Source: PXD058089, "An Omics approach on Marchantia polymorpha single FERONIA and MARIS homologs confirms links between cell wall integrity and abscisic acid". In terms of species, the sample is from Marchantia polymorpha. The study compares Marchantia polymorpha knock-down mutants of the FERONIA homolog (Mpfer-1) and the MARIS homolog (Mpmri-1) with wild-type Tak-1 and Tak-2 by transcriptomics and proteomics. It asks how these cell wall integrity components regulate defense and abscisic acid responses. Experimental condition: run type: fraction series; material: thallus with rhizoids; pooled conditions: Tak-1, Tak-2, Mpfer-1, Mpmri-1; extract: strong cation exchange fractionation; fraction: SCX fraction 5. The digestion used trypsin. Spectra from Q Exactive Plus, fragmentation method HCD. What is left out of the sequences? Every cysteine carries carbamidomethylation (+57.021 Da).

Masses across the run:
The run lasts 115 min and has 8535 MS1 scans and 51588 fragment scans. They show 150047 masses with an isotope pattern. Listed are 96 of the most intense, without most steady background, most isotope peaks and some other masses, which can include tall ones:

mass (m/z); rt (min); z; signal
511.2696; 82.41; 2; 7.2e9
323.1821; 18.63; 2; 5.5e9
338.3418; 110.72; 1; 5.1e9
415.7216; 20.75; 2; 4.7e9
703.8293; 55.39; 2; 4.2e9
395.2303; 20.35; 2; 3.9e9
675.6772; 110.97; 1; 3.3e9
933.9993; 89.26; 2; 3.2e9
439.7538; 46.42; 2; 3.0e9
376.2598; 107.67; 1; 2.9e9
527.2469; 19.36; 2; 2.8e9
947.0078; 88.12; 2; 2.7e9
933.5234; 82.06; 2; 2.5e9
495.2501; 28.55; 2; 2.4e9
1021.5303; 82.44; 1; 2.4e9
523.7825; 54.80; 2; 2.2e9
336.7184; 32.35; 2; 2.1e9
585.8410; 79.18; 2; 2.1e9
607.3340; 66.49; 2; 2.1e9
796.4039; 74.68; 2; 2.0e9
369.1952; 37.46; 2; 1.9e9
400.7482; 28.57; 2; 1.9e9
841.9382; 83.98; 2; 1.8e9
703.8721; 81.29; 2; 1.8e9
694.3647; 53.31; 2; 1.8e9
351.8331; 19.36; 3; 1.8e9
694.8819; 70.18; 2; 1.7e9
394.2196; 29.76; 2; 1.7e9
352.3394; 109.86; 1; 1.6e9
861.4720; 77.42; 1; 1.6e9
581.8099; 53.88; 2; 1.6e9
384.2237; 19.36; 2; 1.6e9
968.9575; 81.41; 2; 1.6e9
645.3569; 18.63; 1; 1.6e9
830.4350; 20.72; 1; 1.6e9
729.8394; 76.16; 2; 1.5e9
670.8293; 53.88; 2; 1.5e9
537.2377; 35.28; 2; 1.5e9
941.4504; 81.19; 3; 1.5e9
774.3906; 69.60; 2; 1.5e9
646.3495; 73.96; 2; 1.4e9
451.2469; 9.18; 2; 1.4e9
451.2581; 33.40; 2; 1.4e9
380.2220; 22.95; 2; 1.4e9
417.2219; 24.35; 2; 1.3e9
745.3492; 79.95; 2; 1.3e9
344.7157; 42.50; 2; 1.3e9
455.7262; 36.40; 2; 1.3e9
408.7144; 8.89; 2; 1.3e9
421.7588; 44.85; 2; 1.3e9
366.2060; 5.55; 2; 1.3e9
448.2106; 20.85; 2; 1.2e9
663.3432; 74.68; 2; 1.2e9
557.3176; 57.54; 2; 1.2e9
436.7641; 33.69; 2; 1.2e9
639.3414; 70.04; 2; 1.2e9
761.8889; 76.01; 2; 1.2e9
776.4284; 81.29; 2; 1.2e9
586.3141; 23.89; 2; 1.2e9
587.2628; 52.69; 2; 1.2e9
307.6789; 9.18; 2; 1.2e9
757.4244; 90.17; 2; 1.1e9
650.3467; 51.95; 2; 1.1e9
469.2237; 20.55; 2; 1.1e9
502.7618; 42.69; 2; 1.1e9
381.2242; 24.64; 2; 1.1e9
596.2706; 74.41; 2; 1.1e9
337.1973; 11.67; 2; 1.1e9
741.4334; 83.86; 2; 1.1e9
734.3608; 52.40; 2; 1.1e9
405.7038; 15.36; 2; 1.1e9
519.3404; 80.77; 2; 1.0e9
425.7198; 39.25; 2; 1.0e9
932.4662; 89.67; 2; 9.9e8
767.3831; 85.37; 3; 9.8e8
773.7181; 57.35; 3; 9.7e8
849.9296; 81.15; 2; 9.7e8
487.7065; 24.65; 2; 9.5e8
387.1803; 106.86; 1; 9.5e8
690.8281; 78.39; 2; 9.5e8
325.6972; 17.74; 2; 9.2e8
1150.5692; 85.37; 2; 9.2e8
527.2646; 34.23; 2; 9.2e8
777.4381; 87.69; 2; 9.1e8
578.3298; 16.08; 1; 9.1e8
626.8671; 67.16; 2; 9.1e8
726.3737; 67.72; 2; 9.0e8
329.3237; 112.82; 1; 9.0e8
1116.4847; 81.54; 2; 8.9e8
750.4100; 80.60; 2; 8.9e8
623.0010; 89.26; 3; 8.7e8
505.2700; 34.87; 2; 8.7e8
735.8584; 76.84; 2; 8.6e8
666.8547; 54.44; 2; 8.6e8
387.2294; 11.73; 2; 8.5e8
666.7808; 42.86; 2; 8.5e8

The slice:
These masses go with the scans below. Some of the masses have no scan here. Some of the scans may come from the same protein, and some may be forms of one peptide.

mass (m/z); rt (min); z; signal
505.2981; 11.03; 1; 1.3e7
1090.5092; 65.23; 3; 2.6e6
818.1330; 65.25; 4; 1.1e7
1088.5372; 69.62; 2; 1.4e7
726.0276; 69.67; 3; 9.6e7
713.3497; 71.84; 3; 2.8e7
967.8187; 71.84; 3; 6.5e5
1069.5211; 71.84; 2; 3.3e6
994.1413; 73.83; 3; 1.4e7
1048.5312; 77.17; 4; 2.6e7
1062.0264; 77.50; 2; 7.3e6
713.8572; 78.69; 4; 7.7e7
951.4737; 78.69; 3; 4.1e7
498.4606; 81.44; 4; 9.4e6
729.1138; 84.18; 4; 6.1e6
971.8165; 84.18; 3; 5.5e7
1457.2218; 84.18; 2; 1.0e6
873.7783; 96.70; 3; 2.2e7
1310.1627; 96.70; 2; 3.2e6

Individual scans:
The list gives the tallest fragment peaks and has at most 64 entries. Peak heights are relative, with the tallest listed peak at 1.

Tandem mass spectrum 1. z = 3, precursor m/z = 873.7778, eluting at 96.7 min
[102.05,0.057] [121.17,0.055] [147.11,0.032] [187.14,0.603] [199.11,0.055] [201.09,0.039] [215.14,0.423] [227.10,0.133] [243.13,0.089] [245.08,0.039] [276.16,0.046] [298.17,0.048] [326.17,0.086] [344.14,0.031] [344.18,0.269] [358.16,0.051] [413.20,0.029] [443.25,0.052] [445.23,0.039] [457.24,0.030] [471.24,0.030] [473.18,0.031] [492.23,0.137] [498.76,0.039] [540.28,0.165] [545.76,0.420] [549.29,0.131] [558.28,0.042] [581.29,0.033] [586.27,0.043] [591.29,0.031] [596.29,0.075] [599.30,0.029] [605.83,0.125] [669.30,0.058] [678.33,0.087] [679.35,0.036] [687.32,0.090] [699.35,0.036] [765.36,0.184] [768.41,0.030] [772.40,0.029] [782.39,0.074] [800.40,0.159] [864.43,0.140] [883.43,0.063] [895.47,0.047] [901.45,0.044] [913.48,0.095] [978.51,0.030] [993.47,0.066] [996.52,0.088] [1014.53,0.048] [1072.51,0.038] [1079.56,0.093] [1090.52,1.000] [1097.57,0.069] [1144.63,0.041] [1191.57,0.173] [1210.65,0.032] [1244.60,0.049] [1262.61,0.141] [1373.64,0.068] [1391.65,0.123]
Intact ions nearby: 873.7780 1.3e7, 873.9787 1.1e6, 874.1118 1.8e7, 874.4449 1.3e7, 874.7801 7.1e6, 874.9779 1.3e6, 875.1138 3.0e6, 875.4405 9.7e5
Best candidate: TLEVDEILTTIEATPEVSSVSEEK (confidence 99%)
Labelled peaks: y10+ = 1090.52, a2+ = 187.14, b2+ = 215.14, y10++ = 545.76, b3+ = 344.18, y7+ = 765.36, y11+ = 1191.57, b7+ = 800.40, y12+ = 1262.61, y8+ = 864.43, y4+ = 492.23, internal-PE = 227.10, y13+ = 1391.65, b8+ = 913.48, b6+ = 687.32, internal-LE = 243.13, b9-H2O+ = 996.52, y6+ = 678.33, b3-H2O+ = 326.17, y11++ = 596.29, b7-H2O+ = 782.39, b10-H2O+ = 1097.57, y13-H2O+ = 1373.64, y9+ = 993.47, b6-H2O+ = 669.30, imm(E) = 102.05, internal-TP = 199.11, b4+ = 443.25, internal-DEI = 358.16, y12-H2O+ = 1244.60, b9+ = 1014.53, b8-H2O+ = 895.47, y2+ = 276.16, y17-H2O++ = 901.45, b5+ = 558.28, internal-DE = 245.08, internal-EA = 201.09, y10-H2O+ = 1072.51, b11-H2O+ = 1210.65, y1+ = 147.11, y5+ = 591.29, internal-EVDE = 473.18, internal-EVD = 344.14, internal-DEIL = 471.24, internal-PEVS = 413.20, internal-PEVSSV = 599.30, a7+ = 772.40

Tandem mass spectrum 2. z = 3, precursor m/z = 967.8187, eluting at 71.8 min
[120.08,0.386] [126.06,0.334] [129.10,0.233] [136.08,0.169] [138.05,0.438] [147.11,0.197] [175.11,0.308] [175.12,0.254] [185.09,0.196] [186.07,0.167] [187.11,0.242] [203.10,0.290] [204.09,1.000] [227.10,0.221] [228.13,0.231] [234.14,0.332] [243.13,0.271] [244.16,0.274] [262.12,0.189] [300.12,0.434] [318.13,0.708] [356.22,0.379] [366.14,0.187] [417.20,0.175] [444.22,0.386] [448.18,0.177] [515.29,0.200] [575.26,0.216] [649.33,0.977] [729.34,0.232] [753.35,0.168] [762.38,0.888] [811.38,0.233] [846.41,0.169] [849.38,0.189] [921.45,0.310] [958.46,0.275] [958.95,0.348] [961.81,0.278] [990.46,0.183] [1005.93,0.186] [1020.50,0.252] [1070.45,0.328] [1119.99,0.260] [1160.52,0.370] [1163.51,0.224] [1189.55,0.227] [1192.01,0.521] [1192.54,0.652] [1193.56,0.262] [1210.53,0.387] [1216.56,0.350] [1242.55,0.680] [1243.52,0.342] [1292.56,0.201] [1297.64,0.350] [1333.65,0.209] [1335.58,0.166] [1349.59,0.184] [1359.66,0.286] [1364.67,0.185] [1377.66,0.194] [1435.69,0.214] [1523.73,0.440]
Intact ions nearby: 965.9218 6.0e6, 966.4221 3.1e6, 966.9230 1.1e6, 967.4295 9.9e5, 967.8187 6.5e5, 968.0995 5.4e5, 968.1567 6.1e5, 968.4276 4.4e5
Best candidate: EILLPTHEEESVPEPEAEKEVPSSPK at M+1 (confidence 90%)
Labelled peaks: y12++ = 649.33, y14++ = 762.38, y14+ = 1523.73, b3+ = 356.22, y22++ = 1216.56, y12+ = 1297.64, b12-H2O+ = 1359.66, prec-NH3+++ = 961.81, y2+ = 244.16, b2+ = 243.13, b21++ = 1193.56, y1-H2O+ = 129.10, y5+ = 515.29, y1+ = 147.11, b12+ = 1377.66, y16-H2O++ = 846.41

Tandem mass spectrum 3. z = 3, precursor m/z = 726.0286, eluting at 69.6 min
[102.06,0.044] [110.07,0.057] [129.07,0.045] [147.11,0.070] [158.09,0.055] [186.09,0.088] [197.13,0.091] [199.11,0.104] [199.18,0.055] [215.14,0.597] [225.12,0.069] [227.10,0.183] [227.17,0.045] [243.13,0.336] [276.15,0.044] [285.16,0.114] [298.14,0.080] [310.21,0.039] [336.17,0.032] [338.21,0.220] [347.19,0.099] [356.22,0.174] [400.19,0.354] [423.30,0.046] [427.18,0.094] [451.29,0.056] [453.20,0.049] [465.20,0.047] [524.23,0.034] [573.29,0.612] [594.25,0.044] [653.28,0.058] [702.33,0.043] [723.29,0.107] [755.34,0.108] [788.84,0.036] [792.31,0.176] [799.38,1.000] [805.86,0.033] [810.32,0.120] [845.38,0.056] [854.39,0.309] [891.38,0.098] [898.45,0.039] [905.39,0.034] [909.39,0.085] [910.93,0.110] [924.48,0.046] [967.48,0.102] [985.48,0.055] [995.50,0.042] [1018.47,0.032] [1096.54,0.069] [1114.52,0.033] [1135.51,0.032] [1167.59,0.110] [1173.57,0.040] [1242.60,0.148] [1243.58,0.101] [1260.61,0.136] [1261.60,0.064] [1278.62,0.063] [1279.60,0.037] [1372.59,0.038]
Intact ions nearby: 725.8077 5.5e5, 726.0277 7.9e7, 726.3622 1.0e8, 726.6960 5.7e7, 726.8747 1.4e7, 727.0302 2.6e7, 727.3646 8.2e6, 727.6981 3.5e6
Best candidate: EILLPTHEEESVPEPEAEK (confidence 99%)
Labelled peaks: y7+ = 799.38, y5+ = 573.29, a2+ = 215.14, y7++ = 400.19, b2+ = 243.13, y15++ = 854.39, b3-H2O+ = 338.21, internal-PE = 227.10, b3+ = 356.22, b11-H2O+ = 1260.61, y16++ = 910.93, y13++ = 755.34, internal-PTHEEE = 723.29, internal-PT = 199.11, y17++ = 967.48, y3+ = 347.19, internal-EPEA = 427.18, internal-VP = 197.13, internal-PEA = 298.14, y1+ = 147.11, b2-H2O+ = 225.12, b11+ = 1278.62, internal-PEPEAE = 653.28, imm(H) = 110.07, b4-H2O+ = 451.29, y15-H2O++ = 845.38, internal-IL-CO = 199.18, y9+ = 985.48, internal-IL = 227.17, y2+ = 276.15, a1+ = 102.06, internal-PTHEE = 594.25, y6+ = 702.33, b10-H2O+ = 1173.57, y8+ = 898.45, internal-PEPEA = 524.23, y14++ = 805.86, y10+ = 1114.52, internal-PTH = 336.17
Likely interfering peptide: NAVATASIFTAEEK (2+), giving b2+ = 186.09, b3+ = 285.16, y9+ = 995.50, y10+ = 1096.54, y11+ = 1167.59

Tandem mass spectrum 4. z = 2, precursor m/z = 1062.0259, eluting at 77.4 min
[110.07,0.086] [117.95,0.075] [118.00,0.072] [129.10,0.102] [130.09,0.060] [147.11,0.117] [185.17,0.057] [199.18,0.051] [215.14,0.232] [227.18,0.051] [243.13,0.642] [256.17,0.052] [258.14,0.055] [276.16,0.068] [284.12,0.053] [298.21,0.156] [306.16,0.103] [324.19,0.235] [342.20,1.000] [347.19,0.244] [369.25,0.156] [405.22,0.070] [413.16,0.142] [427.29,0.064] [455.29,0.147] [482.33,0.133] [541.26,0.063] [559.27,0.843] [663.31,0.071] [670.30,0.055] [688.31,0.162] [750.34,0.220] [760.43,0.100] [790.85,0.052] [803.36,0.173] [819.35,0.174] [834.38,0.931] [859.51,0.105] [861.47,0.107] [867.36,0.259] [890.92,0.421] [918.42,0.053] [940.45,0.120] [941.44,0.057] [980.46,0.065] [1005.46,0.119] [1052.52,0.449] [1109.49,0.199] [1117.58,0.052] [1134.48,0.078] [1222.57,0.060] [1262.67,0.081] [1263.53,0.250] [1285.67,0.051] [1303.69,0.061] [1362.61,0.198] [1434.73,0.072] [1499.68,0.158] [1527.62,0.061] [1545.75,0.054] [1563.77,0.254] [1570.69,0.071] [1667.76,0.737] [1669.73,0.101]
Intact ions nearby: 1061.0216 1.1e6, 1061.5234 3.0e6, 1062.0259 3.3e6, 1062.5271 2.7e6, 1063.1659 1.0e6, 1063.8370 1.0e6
Best candidate: EIVLPAHVEESVMEPDAEK at M+1 (confidence 99%)
Labelled peaks: b3+ = 342.20, y15++ = 834.38, y5+ = 559.27, y15+ = 1667.76, b2+ = 243.13, prec-H2O++ = 1052.52, y16++ = 890.92, b14+ = 1563.77, y11+ = 1263.53, y3+ = 347.19, b3-H2O+ = 324.19, a2+ = 215.14, y13++ = 750.34, y12+ = 1362.61, y7+ = 819.35, y6+ = 688.31, y13+ = 1499.68, b4+ = 455.29, internal-EPDA = 413.16, y17++ = 940.45, y9+ = 1005.46, y1+ = 147.11, b8+ = 859.51, internal-PAH = 306.16, y1-H2O+ = 129.10, b7+ = 760.43, imm(H) = 110.07, b13+ = 1434.73, internal-PAHVEE = 663.31, y14+ = 1570.69, internal-PAHV = 405.22, y2+ = 276.16, a4+ = 427.29, y5-H2O+ = 541.26, b12+ = 1303.69, y1-NH3+ = 130.09, y6-H2O+ = 670.30, y2-H2O+ = 258.14, b14-H2O+ = 1545.75, internal-PDA = 284.12, y8+ = 918.42, b10+ = 1117.58, b12-H2O+ = 1285.67

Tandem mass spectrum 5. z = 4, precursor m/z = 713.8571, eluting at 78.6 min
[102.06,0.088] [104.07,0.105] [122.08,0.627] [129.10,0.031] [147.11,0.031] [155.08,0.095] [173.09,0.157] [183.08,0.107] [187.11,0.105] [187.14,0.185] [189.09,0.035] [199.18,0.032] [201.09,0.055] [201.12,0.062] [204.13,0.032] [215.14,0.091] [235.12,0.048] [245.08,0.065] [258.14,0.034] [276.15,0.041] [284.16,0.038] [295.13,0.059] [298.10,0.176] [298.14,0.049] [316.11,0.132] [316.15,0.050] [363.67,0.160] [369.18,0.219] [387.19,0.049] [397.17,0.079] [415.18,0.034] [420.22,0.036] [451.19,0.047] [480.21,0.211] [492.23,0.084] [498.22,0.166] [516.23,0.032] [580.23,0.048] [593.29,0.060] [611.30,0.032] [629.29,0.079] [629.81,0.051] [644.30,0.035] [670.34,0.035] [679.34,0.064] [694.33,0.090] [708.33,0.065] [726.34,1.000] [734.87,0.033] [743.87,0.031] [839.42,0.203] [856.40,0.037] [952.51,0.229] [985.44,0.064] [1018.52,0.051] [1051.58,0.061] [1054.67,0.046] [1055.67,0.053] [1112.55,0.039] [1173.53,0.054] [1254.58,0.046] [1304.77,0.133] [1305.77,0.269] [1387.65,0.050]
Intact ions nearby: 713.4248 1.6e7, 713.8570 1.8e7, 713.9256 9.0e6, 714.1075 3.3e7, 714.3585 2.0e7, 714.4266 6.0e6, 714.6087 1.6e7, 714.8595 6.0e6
Best candidate: EADVTISTPDKDLTADEVLIPHSEEK (confidence 99%)
Labelled peaks: y6+ = 726.34, y8+ = 952.51, y7+ = 839.42, internal-TI-CO = 187.14, b3-H2O+ = 298.10, b5-H2O+ = 498.22, y6++ = 363.67, a2+ = 173.09, b3+ = 316.11, b2-H2O+ = 183.08, internal-TI = 215.14, a1+ = 102.06, y4+ = 492.23, b4-H2O+ = 397.17, y5+ = 629.29, y6-H2O+ = 708.33, internal-DE = 245.08, y18+++ = 679.34, internal-VT = 201.12, y9+ = 1051.58, b2+ = 201.09, y18++ = 1018.52, internal-DVT = 316.15, internal-DVT-H2O = 298.14, y3-H2O+ = 387.19, internal-PHSEE = 580.23, internal-PH = 235.12, internal-PHSE = 451.19, b12-H2O+ = 1254.58, y2+ = 276.15, y7++ = 420.22, internal-PDKDLT = 670.34, internal-ST = 189.09, b4+ = 415.18, y2-H2O+ = 258.14, b14-H2O++ = 734.87, b6-H2O+ = 611.30, b5+ = 516.23, b14++ = 743.87, y1+ = 147.11, y1-H2O+ = 129.10

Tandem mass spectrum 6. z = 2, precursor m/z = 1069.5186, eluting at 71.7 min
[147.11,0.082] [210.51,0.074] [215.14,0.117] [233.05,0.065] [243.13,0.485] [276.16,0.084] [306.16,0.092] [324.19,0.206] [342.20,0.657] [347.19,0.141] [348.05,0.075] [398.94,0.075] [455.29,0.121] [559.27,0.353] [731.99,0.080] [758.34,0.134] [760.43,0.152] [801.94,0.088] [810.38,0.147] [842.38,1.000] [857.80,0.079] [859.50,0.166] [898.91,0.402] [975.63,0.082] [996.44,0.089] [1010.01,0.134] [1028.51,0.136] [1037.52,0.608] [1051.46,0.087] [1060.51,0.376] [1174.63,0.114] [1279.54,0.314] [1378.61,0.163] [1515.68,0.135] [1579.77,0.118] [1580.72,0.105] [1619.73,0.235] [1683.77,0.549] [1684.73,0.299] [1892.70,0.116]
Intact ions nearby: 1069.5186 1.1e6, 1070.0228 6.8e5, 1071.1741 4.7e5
Best candidate: EIVLPAHVEESVM[Oxidation]EPDAEK (confidence 99%)
Labelled peaks: y15++ = 842.38, b3+ = 342.20, prec-CH4SO++ = 1037.52, y15+ = 1683.77, b2+ = 243.13, y16++ = 898.91, prec-H2O++ = 1060.51, y5+ = 559.27, y11+ = 1279.54, b3-H2O+ = 324.19, b8+ = 859.50, y12+ = 1378.61, b7+ = 760.43, y15-CH4SO++ = 810.38, y3+ = 347.19, y13+ = 1515.68, y13++ = 758.34, b4+ = 455.29, b14+ = 1579.77, a2+ = 215.14, internal-PAH = 306.16, y2+ = 276.16, y1+ = 147.11

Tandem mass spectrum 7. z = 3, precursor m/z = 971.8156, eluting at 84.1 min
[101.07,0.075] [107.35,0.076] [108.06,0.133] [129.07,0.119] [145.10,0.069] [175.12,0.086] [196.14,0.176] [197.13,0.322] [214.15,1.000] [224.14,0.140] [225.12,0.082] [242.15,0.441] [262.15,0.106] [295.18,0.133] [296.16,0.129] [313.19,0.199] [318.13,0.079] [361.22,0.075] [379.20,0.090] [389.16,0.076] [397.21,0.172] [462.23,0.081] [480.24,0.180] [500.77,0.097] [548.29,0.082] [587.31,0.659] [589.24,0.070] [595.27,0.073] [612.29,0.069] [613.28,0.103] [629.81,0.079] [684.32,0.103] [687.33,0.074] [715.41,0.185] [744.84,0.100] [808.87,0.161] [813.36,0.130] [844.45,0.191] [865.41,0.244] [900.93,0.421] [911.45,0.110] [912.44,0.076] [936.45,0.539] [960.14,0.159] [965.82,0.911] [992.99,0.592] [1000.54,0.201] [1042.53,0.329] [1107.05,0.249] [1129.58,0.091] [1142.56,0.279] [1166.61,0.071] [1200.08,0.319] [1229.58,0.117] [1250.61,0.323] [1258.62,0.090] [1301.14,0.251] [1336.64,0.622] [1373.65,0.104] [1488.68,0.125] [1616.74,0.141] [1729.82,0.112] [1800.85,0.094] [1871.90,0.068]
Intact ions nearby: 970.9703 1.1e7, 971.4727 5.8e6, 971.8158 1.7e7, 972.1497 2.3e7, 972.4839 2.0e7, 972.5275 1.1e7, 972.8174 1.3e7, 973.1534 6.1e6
Best candidate: QIATTDAEVLAALQDDEEGVEKPEVSR (confidence 99%)
Labelled peaks: a2+ = 214.15, prec-H2O+++ = 965.82, y5+ = 587.31, y25++ = 1336.64, y18++ = 992.99, y17++ = 936.45, b2+ = 242.15, y16++ = 900.93, y23++ = 1250.61, y22++ = 1200.08, y21++ = 1142.56, y24++ = 1301.14, y20++ = 1107.05, y15++ = 865.41, y9+ = 1000.54, b3+ = 313.19, y7+ = 844.45, y6+ = 715.41, b4-NH3+ = 397.21, y14++ = 808.87, y14+ = 1616.74, b2-H2O+ = 224.14, b3-H2O+ = 295.18, b8-NH3+ = 813.36, b3-NH3+ = 296.16, y13+ = 1488.68, y15+ = 1729.82, b9-H2O+ = 911.45, y2+ = 262.15, y12+ = 1373.65, b7-NH3+ = 684.32, b6-NH3+ = 613.28, y13++ = 744.84, y9++ = 500.77, y16+ = 1800.85, y10+ = 1129.58, y11+ = 1258.62, y1+ = 175.12, b2-NH3+ = 225.12, y11++ = 629.81, internal-TTD = 318.13, b9-NH3+ = 912.44, internal-ATTD = 389.16, a1+ = 101.07, y3+ = 361.22, y12++ = 687.33, b12-H2O+ = 1166.61, b6-H2O+ = 612.29, y17+ = 1871.90

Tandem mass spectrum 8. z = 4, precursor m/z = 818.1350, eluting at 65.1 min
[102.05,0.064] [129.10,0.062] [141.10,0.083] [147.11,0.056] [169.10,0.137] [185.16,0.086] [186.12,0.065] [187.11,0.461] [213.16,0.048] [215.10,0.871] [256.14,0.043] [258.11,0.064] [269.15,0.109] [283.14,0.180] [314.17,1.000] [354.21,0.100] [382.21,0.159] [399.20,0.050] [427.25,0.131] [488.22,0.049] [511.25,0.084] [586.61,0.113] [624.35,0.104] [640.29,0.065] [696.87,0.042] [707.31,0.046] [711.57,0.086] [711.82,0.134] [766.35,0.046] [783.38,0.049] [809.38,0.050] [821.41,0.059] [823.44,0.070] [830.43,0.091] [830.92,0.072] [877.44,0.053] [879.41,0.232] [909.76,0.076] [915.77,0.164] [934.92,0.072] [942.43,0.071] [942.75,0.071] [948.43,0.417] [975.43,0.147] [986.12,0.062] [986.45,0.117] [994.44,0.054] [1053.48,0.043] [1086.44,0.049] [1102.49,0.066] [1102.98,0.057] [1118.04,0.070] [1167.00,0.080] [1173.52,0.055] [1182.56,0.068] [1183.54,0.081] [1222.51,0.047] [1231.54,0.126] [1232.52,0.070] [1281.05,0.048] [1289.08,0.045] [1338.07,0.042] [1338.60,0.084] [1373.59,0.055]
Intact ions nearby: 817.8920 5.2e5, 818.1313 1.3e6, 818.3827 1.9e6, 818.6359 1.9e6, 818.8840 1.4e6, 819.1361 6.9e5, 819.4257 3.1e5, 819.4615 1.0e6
Best candidate: DVVLPANVEESETEPEAEKEVPSS[Phospho]PKHDK (confidence 85%); alternatively DVVLPANVEESETEPEAEKEVPS[Phospho]SPKHDK (confidence 10%)
Too few site-determining ions to place the modification firmly.
Labelled peaks under the best match: b3+ = 314.17, b2+ = 215.10, a2+ = 187.11, y25+++ = 948.43, y15++ = 879.41, internal-PAN = 283.14, internal-PANV = 382.21, y8+ = 975.43, internal-PA = 169.10, b4+ = 427.25, y21++ = 1231.54, y15+++ = 586.61, y5+ = 624.35, y15-H3PO4++ = 830.43, internal-VL-CO = 185.16, y13+++ = 511.25, internal-PA-CO = 141.10, y20++ = 1167.00, y16-H2O++ = 934.92, y20-H3PO4++ = 1118.04, y21-H3PO4++ = 1182.56, y19++ = 1102.49, internal-PANVEE = 640.29, imm(E) = 102.05, y1-H2O+ = 129.10, y26+++ = 986.12, y1+ = 147.11, y24++ = 1373.59, y17++ = 994.44, y8-H3PO4+ = 877.44, y3+ = 399.20, y8++ = 488.22, y22++ = 1281.05, internal-VL = 213.16, y21-H2O++ = 1222.51, y13++ = 766.35, y23-H3PO4++ = 1289.08, y19-H3PO4++ = 1053.48, y23++ = 1338.07

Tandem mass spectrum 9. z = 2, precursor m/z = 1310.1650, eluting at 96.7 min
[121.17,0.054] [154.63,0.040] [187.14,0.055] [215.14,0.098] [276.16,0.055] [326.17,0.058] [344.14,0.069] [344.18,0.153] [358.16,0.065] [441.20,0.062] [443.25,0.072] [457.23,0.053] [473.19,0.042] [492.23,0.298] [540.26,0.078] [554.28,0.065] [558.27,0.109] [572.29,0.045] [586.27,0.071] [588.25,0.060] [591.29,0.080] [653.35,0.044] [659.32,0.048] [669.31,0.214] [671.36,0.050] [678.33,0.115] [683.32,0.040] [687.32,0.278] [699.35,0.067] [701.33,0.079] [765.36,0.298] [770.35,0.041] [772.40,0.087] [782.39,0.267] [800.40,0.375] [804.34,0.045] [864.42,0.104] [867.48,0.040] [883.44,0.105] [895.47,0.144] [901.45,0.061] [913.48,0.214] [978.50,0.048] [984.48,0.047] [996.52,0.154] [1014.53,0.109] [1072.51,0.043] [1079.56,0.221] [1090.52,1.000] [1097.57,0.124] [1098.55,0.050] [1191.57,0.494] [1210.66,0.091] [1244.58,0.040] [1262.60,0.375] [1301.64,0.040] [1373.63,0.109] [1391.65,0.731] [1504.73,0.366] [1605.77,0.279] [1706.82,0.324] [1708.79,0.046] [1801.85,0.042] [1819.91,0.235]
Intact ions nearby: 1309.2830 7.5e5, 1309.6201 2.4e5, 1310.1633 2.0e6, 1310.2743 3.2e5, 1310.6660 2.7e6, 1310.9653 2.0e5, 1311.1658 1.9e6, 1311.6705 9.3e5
The same neutral mass as scan 1, in a different charge state and at about the same time. The peaks in common include that scan's y5+, y6+, y7+, y8+, y10+, y11+, y12+ and y13+.
Best candidate: TLEVDEILTTIEATPEVSSVSEEK (confidence 99%)
Labelled peaks: y10+ = 1090.52, y13+ = 1391.65, y11+ = 1191.57, b7+ = 800.40, y12+ = 1262.60, y14+ = 1504.73, y16+ = 1706.82, y4+ = 492.23, y7+ = 765.36, y15+ = 1605.77, b6+ = 687.32, b7-H2O+ = 782.39, y17+ = 1819.91, b8+ = 913.48, b6-H2O+ = 669.31, b9-H2O+ = 996.52, b3+ = 344.18, b8-H2O+ = 895.47, b10-H2O+ = 1097.57, y6+ = 678.33, b5+ = 558.27, y13-H2O+ = 1373.63, b9+ = 1014.53, y8+ = 864.42, b2+ = 215.14, b11-H2O+ = 1210.66, a7+ = 772.40, y5+ = 591.29, b5-H2O+ = 540.26, b4+ = 443.25, internal-EVD = 344.14, internal-DEI = 358.16, y17-H2O++ = 901.45, b3-H2O+ = 326.17, a2+ = 187.14, y2+ = 276.16, internal-LEVD = 457.23, a6+ = 659.32, y10-H2O+ = 1072.51, internal-EVDE = 473.19, prec-NH3++ = 1301.64

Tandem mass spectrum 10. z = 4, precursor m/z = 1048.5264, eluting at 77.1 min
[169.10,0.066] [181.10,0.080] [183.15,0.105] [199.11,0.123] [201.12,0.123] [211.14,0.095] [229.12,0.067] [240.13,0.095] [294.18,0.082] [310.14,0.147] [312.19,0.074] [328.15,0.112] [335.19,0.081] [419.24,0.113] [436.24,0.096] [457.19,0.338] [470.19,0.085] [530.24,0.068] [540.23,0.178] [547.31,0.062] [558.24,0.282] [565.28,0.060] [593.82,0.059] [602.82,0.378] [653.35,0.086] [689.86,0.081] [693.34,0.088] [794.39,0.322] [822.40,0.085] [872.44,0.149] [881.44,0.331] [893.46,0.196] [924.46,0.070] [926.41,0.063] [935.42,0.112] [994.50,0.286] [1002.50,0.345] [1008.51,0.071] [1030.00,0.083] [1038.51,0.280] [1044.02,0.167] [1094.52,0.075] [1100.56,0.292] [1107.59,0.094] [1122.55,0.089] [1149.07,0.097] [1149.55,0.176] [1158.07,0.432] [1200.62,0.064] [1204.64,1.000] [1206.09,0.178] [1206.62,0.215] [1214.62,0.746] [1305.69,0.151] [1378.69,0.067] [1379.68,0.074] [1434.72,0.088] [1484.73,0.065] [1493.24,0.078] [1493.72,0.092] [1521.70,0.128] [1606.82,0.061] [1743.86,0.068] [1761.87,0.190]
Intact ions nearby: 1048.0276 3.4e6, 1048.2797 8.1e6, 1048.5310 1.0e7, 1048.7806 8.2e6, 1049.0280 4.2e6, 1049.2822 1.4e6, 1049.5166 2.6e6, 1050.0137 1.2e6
Best candidate: EVPSSPKPDKETTPLPENEPAAIPTEETPLTVTQETSTK at M+2 (confidence 90%)
Labelled peaks: y11+ = 1204.64, b23++ = 1214.62, b22++ = 1158.07, y11++ = 602.82, internal-PTEE = 457.19, y16++ = 881.44, y7+ = 794.39, y9+ = 994.50, internal-PTEET = 558.24, b19++ = 1038.51, y8+ = 893.46, y16+ = 1761.87, b22-NH3++ = 1149.55, y12+ = 1305.69, y16-H2O++ = 872.44, internal-PTE-H2O = 310.14, a2+ = 201.12, internal-TP = 199.11, internal-PTE = 328.15, internal-PL-CO = 183.15, b22-H2O++ = 1149.07, y4+ = 436.24, internal-PL = 211.14, internal-PAA = 240.13, y10+ = 1107.59, b21++ = 1122.55, y6+ = 693.34, y13+ = 1434.72, y12++ = 653.35, internal-PENE = 470.19, b19-NH3++ = 1030.00, internal-TPL-H2O = 294.18, y3+ = 335.19, internal-TP-H2O = 181.10, b28++ = 1493.24, internal-TPL = 312.19, y16-H2O+ = 1743.86, b2+ = 229.12, b13-H2O+ = 1378.69, internal-PA = 169.10, b28-NH3++ = 1484.73, b15+ = 1606.82, y5+ = 565.28, y11-H2O++ = 593.82

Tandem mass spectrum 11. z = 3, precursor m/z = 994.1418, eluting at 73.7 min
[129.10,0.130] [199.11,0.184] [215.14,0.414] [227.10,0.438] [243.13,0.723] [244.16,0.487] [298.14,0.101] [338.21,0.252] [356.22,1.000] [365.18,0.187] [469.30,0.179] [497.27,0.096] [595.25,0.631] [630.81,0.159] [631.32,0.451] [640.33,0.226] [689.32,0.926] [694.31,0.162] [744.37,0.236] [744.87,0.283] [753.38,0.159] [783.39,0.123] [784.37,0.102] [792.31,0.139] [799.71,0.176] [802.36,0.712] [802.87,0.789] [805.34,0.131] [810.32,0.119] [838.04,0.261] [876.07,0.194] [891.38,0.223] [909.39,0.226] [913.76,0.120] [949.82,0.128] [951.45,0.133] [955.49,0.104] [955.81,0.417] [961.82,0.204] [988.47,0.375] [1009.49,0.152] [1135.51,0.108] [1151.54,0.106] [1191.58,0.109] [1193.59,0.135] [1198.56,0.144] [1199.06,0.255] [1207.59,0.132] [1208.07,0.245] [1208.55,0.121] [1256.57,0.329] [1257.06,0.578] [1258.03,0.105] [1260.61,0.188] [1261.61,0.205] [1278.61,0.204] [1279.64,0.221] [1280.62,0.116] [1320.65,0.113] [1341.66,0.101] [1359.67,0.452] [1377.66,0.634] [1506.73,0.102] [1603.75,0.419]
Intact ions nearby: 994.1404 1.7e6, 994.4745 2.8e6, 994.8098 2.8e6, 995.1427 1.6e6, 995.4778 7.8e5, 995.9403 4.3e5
Against scan 3, the neutral mass is about 804.34 Da heavier. Shared peaks include that scan's b2+, b3+ and b11+. Shifted by that mass, divided by the ion's charge: scan 3's y1+ to 951.45 (y8+ here), y3+ to 1151.54 (y10+ here), y7+ to 1603.75 (y14+ here), y7++ to 802.36 (y14++ here), y15++ to 1256.57 (y22++ here).
Best candidate: EILLPTHEEESVPEPEAEKEVPSS[Phospho]PK (confidence 80%); alternatively EILLPTHEEESVPEPEAEKEVPS[Phospho]SPK (confidence 10%)
Too few site-determining ions to place the modification firmly.
Labelled peaks under the best match: b3+ = 356.22, y12++ = 689.32, y14++ iso1 = 802.87, b2+ = 243.13, y14++ = 802.36, b12+ = 1377.66, y5+ = 595.25, y2+ = 244.16, b12-H2O+ = 1359.67, internal-PE = 227.10, y14+ = 1603.75, a2+ = 215.14, prec-NH3+++ = 988.47, y22++ = 1256.57, b3-H2O+ = 338.21, y12-H3PO4++ = 640.33, y12-H3PO4+ = 1279.64, b11-H2O+ iso1 = 1261.61, b11+ = 1278.61, b11-H2O+ = 1260.61, internal-PT = 199.11, b4+ = 469.30, y6+ = 694.31, b11-H2O++ = 630.81, y14-H3PO4++ = 753.38, b21++ = 1193.59, y8+ = 951.45, y7-H2O+ = 805.34, y1-H2O+ = 129.10, y24-H3PO4++ = 1320.65, b10+ = 1191.58, y10+ = 1151.54, internal-PEA = 298.14, y5-H3PO4+ = 497.27

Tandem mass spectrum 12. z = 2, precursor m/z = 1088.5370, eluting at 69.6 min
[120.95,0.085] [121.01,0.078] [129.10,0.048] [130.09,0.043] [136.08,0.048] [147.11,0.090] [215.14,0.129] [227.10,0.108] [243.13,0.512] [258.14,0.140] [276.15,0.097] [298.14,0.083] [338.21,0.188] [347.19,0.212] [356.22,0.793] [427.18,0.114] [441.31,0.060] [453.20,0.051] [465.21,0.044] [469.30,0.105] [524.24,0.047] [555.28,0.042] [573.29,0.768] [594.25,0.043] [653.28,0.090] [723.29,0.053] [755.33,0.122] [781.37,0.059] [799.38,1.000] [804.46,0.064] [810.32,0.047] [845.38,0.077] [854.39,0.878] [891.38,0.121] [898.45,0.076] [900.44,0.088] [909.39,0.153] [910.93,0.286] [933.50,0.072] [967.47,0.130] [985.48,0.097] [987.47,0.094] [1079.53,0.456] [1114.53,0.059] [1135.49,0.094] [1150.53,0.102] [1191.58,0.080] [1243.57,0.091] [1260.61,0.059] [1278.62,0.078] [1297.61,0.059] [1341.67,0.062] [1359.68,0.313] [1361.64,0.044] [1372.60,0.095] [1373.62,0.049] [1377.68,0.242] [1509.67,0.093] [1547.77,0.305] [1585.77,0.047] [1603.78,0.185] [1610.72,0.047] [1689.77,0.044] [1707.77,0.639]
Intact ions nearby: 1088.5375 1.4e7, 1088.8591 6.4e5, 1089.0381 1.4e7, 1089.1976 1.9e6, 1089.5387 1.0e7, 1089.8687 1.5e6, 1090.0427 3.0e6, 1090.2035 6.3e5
The same neutral mass as scan 3, in a different charge state and at about the same time. Recurring here: scan 3's y7+, y8+, y9+, y10+, y13++, y15++, y16++ and y17++.
Best candidate: EILLPTHEEESVPEPEAEK (confidence 99%)
Labelled peaks: y7+ = 799.38, y15++ = 854.39, b3+ = 356.22, y5+ = 573.29, y15+ = 1707.77, b2+ = 243.13, prec-H2O++ = 1079.53, b12-H2O+ = 1359.68, y16++ = 910.93, b12+ = 1377.68, y3+ = 347.19, b3-H2O+ = 338.21, b14+ = 1603.78, y2-H2O+ = 258.14, y17++ = 967.47, a2+ = 215.14, y13++ = 755.33, internal-EPEA = 427.18, internal-PE = 227.10, b4+ = 469.30, y2+ = 276.15, y9+ = 985.48, y12+ = 1372.60, y13+ = 1509.67, y11+ = 1243.57, y1+ = 147.11, internal-PEPEAE = 653.28, internal-PEA = 298.14, b10+ = 1191.58, b11+ = 1278.62, y15-H2O++ = 845.38, y8+ = 898.45, b8+ = 933.50, b7+ = 804.46, a4+ = 441.31, y7-H2O+ = 781.37, y10+ = 1114.53, b11-H2O+ = 1260.61, internal-PTHEEE = 723.29, internal-PEPE = 453.20, y1-H2O+ = 129.10, internal-PEPEA = 524.24, y14+ = 1610.72, b14-H2O+ = 1585.77, internal-PTHE = 465.21, internal-PTHEE = 594.25, y1-NH3+ = 130.09, y5-H2O+ = 555.28

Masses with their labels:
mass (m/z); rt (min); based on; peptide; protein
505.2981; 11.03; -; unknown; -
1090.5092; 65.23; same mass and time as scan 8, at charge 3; DVVLPANVEESETEPEAEKEVPSS[Phospho]PKHDK (site uncertain); Uncharacterized protein (A0A2R6WKH0)
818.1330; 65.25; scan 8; DVVLPANVEESETEPEAEKEVPSS[Phospho]PKHDK (site uncertain); Uncharacterized protein (A0A2R6WKH0)
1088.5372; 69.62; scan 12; EILLPTHEEESVPEPEAEK; Uncharacterized protein (A0A2R6WKH0)
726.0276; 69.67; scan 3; EILLPTHEEESVPEPEAEK; Uncharacterized protein (A0A2R6WKH0)
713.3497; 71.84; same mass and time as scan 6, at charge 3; EIVLPAHVEESVM[Oxidation]EPDAEK; Uncharacterized protein (A0A2R6WKH0)
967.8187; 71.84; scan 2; EILLPTHEEESVPEPEAEKEVPSSPK at M+1; Uncharacterized protein (A0A2R6WKH0)
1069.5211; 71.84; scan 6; EIVLPAHVEESVM[Oxidation]EPDAEK; Uncharacterized protein (A0A2R6WKH0)
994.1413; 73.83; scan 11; EILLPTHEEESVPEPEAEKEVPSS[Phospho]PK (site uncertain); Uncharacterized protein (A0A2R6WKH0)
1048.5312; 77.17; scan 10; EVPSSPKPDKETTPLPENEPAAIPTEETPLTVTQETSTK at M+2; Uncharacterized protein (A0A2R6WKH0)
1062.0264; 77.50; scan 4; EIVLPAHVEESVMEPDAEK at M+1; Uncharacterized protein (A0A2R6WKH0)
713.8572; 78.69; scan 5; EADVTISTPDKDLTADEVLIPHSEEK; Uncharacterized protein (A0A2R6WKH0)
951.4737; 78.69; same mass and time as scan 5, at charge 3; EADVTISTPDKDLTADEVLIPHSEEK; Uncharacterized protein (A0A2R6WKH0)
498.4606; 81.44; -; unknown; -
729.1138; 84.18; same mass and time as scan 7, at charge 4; QIATTDAEVLAALQDDEEGVEKPEVSR; Uncharacterized protein (A0A2R6WKH0)
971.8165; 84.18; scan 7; QIATTDAEVLAALQDDEEGVEKPEVSR; Uncharacterized protein (A0A2R6WKH0)
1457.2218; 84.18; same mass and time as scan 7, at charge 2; QIATTDAEVLAALQDDEEGVEKPEVSR; Uncharacterized protein (A0A2R6WKH0)
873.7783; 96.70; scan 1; TLEVDEILTTIEATPEVSSVSEEK; Uncharacterized protein (A0A2R6WKH0)
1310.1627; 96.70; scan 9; TLEVDEILTTIEATPEVSSVSEEK; Uncharacterized protein (A0A2R6WKH0)

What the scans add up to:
- Scans 1, 2, 3, 4, 5, 6, 7, 8, 9, 10, 11 and 12: 8 peptides of Uncharacterized protein (MARPO_0081s0068, A0A2R6WKH0). These scans cover residues 699-749, 833-890, 990-1018, 1147-1172 and 1235-1260 of its 9934 residues.